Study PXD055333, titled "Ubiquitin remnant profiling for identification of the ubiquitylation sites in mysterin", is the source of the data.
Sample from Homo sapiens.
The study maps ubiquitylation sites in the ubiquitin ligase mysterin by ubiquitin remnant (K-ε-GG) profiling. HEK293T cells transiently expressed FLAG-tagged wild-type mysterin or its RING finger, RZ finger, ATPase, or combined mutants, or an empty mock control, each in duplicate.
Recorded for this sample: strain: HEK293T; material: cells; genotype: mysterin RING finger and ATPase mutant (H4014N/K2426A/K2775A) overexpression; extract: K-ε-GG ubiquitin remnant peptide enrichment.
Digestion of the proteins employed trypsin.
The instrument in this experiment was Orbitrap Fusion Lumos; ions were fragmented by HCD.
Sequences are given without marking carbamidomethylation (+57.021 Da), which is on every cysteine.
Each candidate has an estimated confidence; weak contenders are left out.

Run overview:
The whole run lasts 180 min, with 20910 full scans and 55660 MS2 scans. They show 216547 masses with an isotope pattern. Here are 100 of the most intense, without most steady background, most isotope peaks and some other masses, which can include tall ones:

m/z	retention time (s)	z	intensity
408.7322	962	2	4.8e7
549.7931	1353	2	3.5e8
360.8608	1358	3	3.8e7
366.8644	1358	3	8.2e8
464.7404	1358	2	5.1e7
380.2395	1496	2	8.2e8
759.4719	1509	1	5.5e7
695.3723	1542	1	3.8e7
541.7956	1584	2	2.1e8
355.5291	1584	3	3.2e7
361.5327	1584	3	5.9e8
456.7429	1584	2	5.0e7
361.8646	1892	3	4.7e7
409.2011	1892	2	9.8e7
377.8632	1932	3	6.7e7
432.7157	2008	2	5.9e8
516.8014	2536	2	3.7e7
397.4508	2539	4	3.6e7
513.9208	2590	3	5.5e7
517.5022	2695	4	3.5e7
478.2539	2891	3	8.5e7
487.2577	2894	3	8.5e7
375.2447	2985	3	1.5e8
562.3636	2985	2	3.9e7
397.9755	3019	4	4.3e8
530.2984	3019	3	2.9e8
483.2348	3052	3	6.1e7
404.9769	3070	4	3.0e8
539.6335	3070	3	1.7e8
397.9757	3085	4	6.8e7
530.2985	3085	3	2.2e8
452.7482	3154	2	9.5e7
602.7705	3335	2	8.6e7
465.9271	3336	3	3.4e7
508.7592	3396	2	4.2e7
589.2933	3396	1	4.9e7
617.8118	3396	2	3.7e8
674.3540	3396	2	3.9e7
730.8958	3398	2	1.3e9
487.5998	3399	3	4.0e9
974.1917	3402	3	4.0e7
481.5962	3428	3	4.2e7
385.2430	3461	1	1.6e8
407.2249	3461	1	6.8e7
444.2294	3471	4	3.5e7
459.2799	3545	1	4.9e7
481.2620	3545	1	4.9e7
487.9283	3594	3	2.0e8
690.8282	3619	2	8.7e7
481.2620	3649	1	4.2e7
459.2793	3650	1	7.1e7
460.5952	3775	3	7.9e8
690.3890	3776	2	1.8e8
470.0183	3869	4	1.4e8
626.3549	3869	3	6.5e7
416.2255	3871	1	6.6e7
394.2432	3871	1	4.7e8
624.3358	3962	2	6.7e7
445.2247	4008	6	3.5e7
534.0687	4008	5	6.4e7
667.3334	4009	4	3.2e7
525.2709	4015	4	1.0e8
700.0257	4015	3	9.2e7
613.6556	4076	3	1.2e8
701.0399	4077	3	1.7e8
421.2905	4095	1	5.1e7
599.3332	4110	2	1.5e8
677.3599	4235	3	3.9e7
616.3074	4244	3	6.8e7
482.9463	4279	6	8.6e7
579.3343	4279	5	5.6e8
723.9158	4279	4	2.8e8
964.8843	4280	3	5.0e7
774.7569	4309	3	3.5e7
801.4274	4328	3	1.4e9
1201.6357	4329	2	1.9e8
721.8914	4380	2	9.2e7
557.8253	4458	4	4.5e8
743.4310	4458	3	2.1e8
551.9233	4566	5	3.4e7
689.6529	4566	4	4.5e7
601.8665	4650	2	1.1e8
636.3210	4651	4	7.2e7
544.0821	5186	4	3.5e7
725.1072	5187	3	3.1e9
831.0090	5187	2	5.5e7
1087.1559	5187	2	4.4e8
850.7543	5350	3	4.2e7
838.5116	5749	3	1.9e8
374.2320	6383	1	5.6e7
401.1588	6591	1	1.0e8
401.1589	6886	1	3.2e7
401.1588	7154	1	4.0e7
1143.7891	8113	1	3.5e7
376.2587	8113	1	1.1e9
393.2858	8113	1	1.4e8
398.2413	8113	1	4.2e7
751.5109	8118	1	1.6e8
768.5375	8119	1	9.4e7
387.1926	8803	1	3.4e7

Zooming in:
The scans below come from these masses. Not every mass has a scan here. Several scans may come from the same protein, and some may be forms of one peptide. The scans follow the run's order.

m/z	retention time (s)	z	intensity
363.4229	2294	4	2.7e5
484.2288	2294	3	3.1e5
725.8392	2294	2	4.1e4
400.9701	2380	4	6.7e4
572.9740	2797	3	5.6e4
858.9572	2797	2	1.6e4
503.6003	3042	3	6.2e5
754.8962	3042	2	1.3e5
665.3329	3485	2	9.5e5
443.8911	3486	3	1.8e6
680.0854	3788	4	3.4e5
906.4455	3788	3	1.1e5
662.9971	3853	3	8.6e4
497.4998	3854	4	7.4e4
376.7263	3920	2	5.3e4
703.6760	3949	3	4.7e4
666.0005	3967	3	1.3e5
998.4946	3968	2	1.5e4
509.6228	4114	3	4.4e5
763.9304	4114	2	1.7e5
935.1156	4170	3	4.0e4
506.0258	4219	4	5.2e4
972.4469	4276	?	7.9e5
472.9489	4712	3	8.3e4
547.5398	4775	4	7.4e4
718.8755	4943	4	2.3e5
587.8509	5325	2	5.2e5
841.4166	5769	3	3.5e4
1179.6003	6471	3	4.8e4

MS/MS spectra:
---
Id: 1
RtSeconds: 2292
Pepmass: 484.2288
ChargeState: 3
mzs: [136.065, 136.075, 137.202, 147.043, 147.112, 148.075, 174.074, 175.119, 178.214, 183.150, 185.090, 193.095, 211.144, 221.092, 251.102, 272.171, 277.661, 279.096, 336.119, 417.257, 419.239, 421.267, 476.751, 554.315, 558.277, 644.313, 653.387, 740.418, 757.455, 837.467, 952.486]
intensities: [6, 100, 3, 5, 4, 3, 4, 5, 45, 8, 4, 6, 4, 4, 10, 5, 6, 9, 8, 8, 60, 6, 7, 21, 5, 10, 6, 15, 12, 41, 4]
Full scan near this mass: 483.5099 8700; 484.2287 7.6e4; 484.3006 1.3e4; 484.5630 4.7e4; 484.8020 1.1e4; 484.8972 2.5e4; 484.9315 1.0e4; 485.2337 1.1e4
Peptide matches:
1) YGDYDPSVHK[GG]R - 99%
Peaks accounted for: {"136.075": "immonium Y", "175.119": "y1", "185.090": "PS internal", "193.095": "a2", "221.092": "b2", "251.102": "DY-CO internal", "277.661": "y3^2", "279.096": "DY internal", "336.119": "b3", "417.257": "y2", "419.239": "y6^2", "476.751": "y7^2", "554.315": "y3", "558.277": "y8^2", "644.313": "y10^2", "653.387": "y4", "740.418": "y5", "837.467": "y6"}

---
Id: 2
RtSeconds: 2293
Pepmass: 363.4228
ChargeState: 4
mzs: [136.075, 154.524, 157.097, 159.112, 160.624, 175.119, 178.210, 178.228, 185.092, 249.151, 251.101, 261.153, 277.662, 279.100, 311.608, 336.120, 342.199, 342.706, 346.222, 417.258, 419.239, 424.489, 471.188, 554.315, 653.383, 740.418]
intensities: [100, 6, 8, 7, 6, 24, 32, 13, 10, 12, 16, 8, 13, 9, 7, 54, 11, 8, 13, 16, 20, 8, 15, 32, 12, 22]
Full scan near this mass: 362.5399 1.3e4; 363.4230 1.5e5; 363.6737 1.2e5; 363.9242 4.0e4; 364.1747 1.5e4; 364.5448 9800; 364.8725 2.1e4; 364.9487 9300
Same neutral mass as scan 1, in a different charge state and at about the same time. Recurring here: scan 1's b3, y1, y2, y3, y3^2, y4, y5 and y6^2.
Peptide matches:
1) YGDYDPSVHK[GG]R - 99%
Peaks accounted for: {"136.075": "immonium Y", "157.097": "PS-CO internal", "175.119": "y1", "185.092": "PS internal", "251.101": "DY-CO internal", "277.662": "y3^2", "279.100": "DY internal", "336.120": "b3", "417.258": "y2", "419.239": "y6^2", "554.315": "y3", "653.383": "y4", "740.418": "y5"}

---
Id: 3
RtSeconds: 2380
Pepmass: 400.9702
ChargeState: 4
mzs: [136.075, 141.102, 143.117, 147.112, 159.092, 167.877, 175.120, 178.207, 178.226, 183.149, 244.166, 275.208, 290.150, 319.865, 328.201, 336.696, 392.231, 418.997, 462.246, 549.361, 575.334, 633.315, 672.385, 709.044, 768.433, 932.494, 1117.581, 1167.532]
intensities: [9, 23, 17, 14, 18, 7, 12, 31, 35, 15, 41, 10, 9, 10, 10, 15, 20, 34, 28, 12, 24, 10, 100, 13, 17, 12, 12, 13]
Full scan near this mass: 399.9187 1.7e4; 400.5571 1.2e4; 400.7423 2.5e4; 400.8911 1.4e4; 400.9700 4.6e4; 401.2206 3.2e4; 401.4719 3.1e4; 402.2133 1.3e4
Peptide matches: unknown

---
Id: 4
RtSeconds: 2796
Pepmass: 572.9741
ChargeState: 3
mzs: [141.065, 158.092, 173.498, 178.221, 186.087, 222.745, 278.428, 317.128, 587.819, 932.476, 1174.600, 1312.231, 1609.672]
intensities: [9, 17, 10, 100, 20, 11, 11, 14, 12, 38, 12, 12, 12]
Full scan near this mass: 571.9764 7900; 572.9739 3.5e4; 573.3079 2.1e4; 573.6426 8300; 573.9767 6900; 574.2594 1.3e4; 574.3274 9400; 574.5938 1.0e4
Peptide matches:
1) NAMLIK[GG]GGNANATVTK - 90%
Peaks accounted for: {"158.092": "a2", "186.087": "b2", "317.128": "b3", "587.819": "y11^2", "932.476": "y10", "1174.600": "y11"}

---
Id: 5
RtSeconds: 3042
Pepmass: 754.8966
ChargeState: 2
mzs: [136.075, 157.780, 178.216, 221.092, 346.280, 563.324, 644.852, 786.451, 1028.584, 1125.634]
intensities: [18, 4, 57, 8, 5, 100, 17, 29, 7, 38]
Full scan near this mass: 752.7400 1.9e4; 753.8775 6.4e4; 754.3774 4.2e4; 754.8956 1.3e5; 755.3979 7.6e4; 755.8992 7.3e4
Peptide matches:
1) GYYPK[GG]GGGEVIVR - 90%
Peaks accounted for: {"136.075": "immonium Y", "221.092": "b2", "563.324": "y10^2", "644.852": "y11^2", "786.451": "y8", "1028.584": "y9", "1125.634": "y10"}

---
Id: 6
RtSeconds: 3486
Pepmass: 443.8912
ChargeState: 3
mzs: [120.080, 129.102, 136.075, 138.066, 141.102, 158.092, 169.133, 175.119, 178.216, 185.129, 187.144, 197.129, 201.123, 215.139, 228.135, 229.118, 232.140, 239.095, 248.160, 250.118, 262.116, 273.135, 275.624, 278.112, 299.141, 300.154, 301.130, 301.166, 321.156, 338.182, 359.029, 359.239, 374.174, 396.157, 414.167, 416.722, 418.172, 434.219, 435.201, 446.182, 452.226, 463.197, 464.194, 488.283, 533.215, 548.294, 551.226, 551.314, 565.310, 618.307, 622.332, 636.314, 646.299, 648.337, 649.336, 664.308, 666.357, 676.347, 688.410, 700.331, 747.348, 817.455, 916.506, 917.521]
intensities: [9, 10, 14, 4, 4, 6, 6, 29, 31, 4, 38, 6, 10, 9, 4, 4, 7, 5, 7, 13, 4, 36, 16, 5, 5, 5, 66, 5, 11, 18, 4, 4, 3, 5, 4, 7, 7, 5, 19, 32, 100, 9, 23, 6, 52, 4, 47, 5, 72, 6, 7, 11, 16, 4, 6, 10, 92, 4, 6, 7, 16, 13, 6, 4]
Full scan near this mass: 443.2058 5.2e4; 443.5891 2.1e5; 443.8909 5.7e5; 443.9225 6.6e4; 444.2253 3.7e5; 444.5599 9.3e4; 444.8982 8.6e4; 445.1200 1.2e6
Peptide matches:
1) HYYSITINYR - 99%
Peaks accounted for: {"136.075": "immonium Y", "158.092": "y1-NH3", "175.119": "y1", "187.144": "IT-CO internal", "197.129": "IT-H2O internal", "201.123": "SI internal", "215.139": "IT internal", "228.135": "IN internal", "250.118": "NY-CO internal", "273.135": "a2", "278.112": "NY internal", "301.130": "b2", "321.156": "y2-NH3", "338.182": "y2", "374.174": "b6-H2O^2", "396.157": "YYS-H2O internal", "414.167": "YYS internal", "435.201": "y3-NH3", "446.182": "b3-H2O", "452.226": "y3", "464.194": "b3", "533.215": "b4-H2O", "551.226": "b4", "565.310": "y4", "636.314": "a5", "646.299": "b5-H2O", "649.336": "y5-NH3", "664.308": "b5", "666.357": "y5", "747.348": "b6-H2O"}

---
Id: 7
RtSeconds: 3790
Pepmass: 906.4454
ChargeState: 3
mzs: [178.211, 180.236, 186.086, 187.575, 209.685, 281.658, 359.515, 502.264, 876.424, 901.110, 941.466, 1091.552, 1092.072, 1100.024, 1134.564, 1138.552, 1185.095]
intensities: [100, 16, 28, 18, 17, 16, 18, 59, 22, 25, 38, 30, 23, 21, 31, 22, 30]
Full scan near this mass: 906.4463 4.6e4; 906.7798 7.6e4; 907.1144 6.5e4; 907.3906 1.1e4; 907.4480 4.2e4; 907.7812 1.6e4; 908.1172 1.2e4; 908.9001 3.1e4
Peptide matches:
1) GQYTSGK[GG]GSSAVGLTAYVMKDPETR - 90%
Peaks accounted for: {"186.086": "b2", "502.264": "y4", "876.424": "y7", "941.466": "y18^2", "1100.024": "b21-NH3^2", "1134.564": "y21^2", "1138.552": "y9", "1185.095": "y22^2"}

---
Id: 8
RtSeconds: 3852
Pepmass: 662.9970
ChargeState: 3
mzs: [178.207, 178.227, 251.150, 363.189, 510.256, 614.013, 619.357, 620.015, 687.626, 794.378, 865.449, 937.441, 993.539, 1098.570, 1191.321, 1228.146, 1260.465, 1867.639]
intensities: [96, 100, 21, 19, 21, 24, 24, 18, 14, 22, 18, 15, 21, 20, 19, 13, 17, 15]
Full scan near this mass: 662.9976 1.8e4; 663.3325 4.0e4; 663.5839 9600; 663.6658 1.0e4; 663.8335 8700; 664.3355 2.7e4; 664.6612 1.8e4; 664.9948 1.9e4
Peptide matches:
1) LHGLDEEAEQK[GG]LFSEK - 90%
Peaks accounted for: {"251.150": "b2", "363.189": "y3", "510.256": "y4", "794.378": "b7", "937.441": "y15^2", "993.539": "y7"}

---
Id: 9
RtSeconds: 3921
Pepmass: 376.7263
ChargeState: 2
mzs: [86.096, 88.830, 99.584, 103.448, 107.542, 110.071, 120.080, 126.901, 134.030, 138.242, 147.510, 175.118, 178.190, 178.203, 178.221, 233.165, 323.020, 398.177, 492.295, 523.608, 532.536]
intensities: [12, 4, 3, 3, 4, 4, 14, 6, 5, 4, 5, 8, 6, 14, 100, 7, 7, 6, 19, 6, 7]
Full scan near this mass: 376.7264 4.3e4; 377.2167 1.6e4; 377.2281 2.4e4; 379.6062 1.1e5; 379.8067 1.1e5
Peptide matches: none found

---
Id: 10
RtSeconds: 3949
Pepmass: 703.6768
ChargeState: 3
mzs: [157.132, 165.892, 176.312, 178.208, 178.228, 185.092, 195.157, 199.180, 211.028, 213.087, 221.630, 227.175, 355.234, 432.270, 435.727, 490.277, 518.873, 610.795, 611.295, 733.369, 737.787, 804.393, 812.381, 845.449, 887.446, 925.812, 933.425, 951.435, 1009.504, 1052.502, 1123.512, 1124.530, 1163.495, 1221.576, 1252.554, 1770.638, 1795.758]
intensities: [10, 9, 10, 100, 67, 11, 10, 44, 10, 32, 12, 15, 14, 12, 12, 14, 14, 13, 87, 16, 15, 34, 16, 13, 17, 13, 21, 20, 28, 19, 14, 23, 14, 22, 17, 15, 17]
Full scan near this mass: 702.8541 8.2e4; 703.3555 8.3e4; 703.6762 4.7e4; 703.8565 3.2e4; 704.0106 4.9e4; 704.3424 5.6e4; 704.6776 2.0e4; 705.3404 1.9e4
Peptide matches:
1) LLQMK[GG]EEATM[Oxidation]ANEALMR - 99%
Peaks accounted for: {"199.180": "a2", "227.175": "b2", "355.234": "b3", "490.277": "y4", "733.369": "y6", "804.393": "y7", "812.381": "y13^2", "933.425": "y8-H2O", "951.435": "y8", "1052.502": "y9", "1123.512": "y10", "1252.554": "y11"}

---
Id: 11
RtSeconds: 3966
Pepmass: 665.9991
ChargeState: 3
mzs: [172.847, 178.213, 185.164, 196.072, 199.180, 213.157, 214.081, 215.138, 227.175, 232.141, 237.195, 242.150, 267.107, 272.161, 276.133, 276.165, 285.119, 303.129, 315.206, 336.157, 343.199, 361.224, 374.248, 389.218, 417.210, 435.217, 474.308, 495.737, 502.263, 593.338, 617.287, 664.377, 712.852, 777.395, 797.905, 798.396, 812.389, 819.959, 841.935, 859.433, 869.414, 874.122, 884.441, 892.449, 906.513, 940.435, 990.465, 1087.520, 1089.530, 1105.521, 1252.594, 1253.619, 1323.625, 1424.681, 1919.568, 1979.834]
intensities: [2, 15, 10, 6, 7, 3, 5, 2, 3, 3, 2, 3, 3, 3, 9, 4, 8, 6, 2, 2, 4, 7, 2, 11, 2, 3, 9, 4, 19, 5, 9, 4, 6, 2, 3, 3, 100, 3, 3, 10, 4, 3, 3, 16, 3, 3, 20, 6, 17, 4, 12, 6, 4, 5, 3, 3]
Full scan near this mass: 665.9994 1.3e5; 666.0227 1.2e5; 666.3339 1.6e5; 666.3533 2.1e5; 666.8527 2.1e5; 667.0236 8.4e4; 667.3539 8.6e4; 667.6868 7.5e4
Peptide matches:
1) GSSAVGLTAYVMK[GG]DPETR - 99%
Peaks accounted for: {"214.081": "b3-H2O", "272.161": "GLT internal", "276.165": "y2", "285.119": "b4-H2O", "303.129": "b4", "336.157": "TAY internal", "343.199": "GLTA internal", "495.737": "y7^2", "502.263": "y4", "617.287": "y5", "712.852": "y11^2", "797.905": "y13^2", "859.433": "y6", "990.465": "y7", "1089.530": "y8", "1252.594": "y9", "1323.625": "y10", "1424.681": "y11"}

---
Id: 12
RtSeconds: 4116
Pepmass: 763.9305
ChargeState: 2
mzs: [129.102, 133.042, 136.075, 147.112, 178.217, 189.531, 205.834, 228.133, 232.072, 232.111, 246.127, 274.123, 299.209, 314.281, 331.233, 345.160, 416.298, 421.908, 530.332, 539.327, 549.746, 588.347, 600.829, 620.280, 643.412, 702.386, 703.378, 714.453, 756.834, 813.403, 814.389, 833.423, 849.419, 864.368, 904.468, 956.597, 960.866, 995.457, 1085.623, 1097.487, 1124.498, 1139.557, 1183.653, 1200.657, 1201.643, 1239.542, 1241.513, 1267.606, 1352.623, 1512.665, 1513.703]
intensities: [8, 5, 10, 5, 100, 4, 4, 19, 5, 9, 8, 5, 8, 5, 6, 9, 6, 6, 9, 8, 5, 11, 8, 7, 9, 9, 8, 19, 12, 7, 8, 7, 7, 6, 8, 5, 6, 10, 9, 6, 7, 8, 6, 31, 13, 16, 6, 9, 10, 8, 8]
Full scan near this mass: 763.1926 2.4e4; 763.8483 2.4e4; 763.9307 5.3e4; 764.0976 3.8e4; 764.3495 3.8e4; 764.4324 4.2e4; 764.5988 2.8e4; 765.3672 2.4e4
Peptide matches:
1) GGLVDEK[GG]ALAQALK - 99%
Peaks accounted for: {"129.102": "y1-H2O", "147.112": "y1", "228.133": "b3", "331.233": "y3", "530.332": "y5", "600.829": "y10^2", "643.412": "y6", "714.453": "y7", "813.403": "b7", "956.597": "y8", "1085.623": "y9", "1183.653": "y10-NH3", "1200.657": "y10"}

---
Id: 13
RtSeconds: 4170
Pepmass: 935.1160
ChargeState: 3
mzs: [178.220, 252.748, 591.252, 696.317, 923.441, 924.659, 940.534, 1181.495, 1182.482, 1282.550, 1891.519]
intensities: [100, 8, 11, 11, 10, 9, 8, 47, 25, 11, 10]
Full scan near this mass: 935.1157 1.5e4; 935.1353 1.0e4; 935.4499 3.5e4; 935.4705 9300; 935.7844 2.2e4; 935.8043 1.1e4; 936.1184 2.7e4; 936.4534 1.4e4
Peptide matches:
1) DSHITNLK[GG]GLNLTTPGESDGFCANK - 60%
2) anything else - 40%
Peaks accounted for: {"591.252": "y11^2", "696.317": "y6", "1181.495": "y11", "1282.550": "y12"}

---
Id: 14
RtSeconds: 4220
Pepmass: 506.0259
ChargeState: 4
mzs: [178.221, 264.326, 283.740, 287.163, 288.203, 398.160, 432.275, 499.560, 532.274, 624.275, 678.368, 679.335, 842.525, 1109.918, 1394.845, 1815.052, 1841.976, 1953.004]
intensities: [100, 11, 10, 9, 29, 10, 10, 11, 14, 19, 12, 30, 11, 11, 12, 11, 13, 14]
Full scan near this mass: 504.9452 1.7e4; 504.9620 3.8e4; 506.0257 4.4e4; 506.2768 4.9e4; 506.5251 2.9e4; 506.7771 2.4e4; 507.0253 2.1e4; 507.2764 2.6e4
Peptide matches:
1) GKTPALK[GG]YQQLFEDIR - 30%
2) GK[GG]TPALKYQQLFEDIR - 30%
3) anything else - 40%
The site of the modification is ambiguous.
Peaks accounted for, assuming the first: {"288.203": "y2", "532.274": "y4", "679.335": "y5"}

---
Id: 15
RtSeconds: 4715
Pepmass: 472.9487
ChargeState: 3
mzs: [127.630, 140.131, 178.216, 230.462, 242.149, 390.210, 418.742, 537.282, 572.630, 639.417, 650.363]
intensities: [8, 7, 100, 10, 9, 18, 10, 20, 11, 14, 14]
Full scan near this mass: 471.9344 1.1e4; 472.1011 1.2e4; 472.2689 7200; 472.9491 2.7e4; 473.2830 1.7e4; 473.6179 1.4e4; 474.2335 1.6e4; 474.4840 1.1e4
Peptide matches:
1) K[GG]GILLQLFGGTR - 90%
Peaks accounted for: {"390.210": "y4", "537.282": "y5", "639.417": "b5", "650.363": "y6"}

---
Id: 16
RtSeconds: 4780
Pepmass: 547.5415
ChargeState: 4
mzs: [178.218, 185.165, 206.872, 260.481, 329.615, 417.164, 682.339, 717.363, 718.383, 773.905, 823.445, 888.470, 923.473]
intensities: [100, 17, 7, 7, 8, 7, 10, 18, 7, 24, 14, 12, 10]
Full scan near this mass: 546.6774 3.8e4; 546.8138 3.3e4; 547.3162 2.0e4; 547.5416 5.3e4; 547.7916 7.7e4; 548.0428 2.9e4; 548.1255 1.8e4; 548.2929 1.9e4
Peptide matches:
1) VLEAEVLALK[GG]MAEESERR - 60%
2) anything else - 40%
Peaks accounted for: {"185.165": "a2", "417.164": "AEES internal", "717.363": "y11^2", "773.905": "y12^2", "823.445": "y13^2", "923.473": "y15^2"}

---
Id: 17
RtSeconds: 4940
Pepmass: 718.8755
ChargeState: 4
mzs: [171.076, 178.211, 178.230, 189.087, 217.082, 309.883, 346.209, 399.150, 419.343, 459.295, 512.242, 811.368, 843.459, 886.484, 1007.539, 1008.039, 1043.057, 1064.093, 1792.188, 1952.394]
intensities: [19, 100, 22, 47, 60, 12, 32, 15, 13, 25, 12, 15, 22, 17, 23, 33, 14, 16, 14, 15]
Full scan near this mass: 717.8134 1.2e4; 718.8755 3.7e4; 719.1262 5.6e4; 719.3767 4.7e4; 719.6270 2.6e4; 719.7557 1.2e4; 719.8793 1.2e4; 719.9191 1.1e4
Peptide matches:
1) SEETADLLAEKAQITEEEAK[GG]LLAQK - 75%
2) SEETADLLAEK[GG]AQITEEEAKLLAQK - 15%
The site of the modification is ambiguous.
Peaks accounted for, assuming the first: {"189.087": "a2", "217.082": "b2", "346.209": "y3", "459.295": "y4", "843.459": "y14^2", "1007.539": "y17^2", "1008.039": "y17^2 isotope", "1064.093": "y18^2"}

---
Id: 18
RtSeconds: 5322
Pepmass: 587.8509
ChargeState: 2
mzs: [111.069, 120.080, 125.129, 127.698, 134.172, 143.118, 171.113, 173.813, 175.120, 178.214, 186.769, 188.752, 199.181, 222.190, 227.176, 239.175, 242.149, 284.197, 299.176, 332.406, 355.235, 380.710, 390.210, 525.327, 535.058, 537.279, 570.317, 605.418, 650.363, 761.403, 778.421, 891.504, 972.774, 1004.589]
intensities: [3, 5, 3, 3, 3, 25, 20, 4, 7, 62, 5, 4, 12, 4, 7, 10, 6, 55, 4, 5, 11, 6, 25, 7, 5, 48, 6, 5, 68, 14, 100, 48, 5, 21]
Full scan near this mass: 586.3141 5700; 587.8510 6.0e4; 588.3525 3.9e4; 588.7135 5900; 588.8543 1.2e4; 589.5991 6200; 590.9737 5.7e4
Relative to scan 15, the neutral mass is about 242.14 Da lighter. The peaks in common include scan 15's y4, y5 and y6.
Peptide matches:
1) GILLQLFGGTR - 99%
Peaks accounted for: {"120.080": "immonium F", "143.118": "a2", "171.113": "b2", "175.120": "y1", "199.181": "IL-CO internal", "227.176": "IL internal", "242.149": "LQ internal", "284.197": "b3", "355.235": "LLQ internal", "380.710": "y7-H2O^2", "390.210": "y4", "537.279": "y5", "650.363": "y6", "778.421": "y7", "891.504": "y8", "1004.589": "y9"}

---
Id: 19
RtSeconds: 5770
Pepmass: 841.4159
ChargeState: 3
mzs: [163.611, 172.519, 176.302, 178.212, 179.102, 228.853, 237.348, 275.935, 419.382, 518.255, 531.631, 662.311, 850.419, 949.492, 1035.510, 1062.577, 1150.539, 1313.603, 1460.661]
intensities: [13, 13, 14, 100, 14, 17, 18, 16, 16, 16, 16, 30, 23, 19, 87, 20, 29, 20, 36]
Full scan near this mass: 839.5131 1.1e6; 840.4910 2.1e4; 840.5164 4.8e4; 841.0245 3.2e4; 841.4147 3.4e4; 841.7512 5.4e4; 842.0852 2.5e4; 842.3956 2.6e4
Peptide matches:
1) AK[GG]AFGFNVLFYDPYLSDGVER - 90%
Peaks accounted for: {"518.255": "y9^2", "662.311": "y6", "850.419": "b7", "949.492": "b8", "1035.510": "y9", "1062.577": "b9", "1150.539": "y10", "1313.603": "y11", "1460.661": "y12"}

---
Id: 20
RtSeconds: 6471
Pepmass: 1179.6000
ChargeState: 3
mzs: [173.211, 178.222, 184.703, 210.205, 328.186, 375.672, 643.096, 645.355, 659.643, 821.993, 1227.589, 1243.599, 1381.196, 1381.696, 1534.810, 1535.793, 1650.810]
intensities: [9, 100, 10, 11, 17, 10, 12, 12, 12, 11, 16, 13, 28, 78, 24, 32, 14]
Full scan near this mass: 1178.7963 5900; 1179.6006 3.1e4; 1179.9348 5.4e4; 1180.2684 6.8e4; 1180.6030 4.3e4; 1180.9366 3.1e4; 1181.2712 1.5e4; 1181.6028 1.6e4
Peptide matches:
1) VIDVFAMPQSGTGVSVEAVDPVFQAK[GG]MLDMLK - 50%
2) VIDVFAMPQSGTGVSVEAVDPVFQAKMLDMLK[GG] - 10%
3) anything else - 40%
The site of the modification is ambiguous.
Peaks accounted for, assuming the first: {"328.186": "b3", "645.355": "b6", "1381.196": "y25^2", "1381.696": "y25^2 isotope", "1534.810": "y12"}

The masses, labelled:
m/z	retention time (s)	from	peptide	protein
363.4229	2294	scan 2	YGDYDPSVHK[GG]R	NF2
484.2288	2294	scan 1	YGDYDPSVHK[GG]R	NF2
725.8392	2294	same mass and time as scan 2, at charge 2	YGDYDPSVHK[GG]R	NF2
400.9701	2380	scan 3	unknown	-
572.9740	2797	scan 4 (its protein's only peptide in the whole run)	NAMLIK[GG]GGNANATVTK	RPF2 (rests on one peptide)
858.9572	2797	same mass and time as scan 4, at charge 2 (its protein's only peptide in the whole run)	NAMLIK[GG]GGNANATVTK	RPF2 (rests on one peptide)
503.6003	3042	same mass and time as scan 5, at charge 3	GYYPK[GG]GGGEVIVR	RTCA
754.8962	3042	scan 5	GYYPK[GG]GGGEVIVR	RTCA
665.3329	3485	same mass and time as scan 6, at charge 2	HYYSITINYR	PSMD14
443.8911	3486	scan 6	HYYSITINYR	PSMD14
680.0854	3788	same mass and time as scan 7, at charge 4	GQYTSGK[GG]GSSAVGLTAYVMKDPETR	MCM4
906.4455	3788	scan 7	GQYTSGK[GG]GSSAVGLTAYVMKDPETR	MCM4
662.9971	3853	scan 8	LHGLDEEAEQK[GG]LFSEK	MCM4
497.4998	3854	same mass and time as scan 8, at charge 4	LHGLDEEAEQK[GG]LFSEK	MCM4
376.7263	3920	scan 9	unknown	-
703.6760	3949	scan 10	LLQMK[GG]EEATM[Oxidation]ANEALMR	NF2
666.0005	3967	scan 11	GSSAVGLTAYVMK[GG]DPETR	MCM4
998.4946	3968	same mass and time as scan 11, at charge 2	GSSAVGLTAYVMK[GG]DPETR	MCM4
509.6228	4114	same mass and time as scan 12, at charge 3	GGLVDEK[GG]ALAQALK	CTBP1 (or a close relative)
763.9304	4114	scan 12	GGLVDEK[GG]ALAQALK	CTBP1 (or a close relative)
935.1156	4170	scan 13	DSHITNLK[GG]GLNLTTPGESDGFCANK (uncertain)	CORO7, if the peptide is right
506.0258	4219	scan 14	GKTPALK[GG]YQQLFEDIR (only a guess)	MCM4, if the peptide is right
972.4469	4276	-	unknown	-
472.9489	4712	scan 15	K[GG]GILLQLFGGTR	MCM4
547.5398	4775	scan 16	VLEAEVLALK[GG]MAEESERR (uncertain)	NF2, if the peptide is right
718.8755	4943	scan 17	SEETADLLAEKAQITEEEAK[GG]LLAQK (site uncertain)	NF2
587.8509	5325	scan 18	GILLQLFGGTR	MCM4
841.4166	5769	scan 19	AK[GG]AFGFNVLFYDPYLSDGVER	CTBP1
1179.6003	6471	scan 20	VIDVFAMPQSGTGVSVEAVDPVFQAK[GG]MLDMLK (uncertain)	PSMD14, if the peptide is right

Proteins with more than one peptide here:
- Scans 1, 2, 10 and 17: 3 peptides of Merlin (NF2, P35240). These scans cover residues 150-160 and 360-401 of its 595 residues. Scan 16 may belong here too.
- Scans 7, 8, 11, 15 and 18: 5 peptides of DNA replication licensing factor MCM4 (MCM4, P33991). These scans cover residues 429-444, 478-489 and 530-554 of its 863 residues. Scan 14 may belong here too.
- Scans 12 and 19: 2 peptides of C-terminal-binding protein 1 (CTBP1, Q13363). These scans cover residues 193-213 and 267-280 of its 440 residues. 1 of the peptides could also come from a close relative.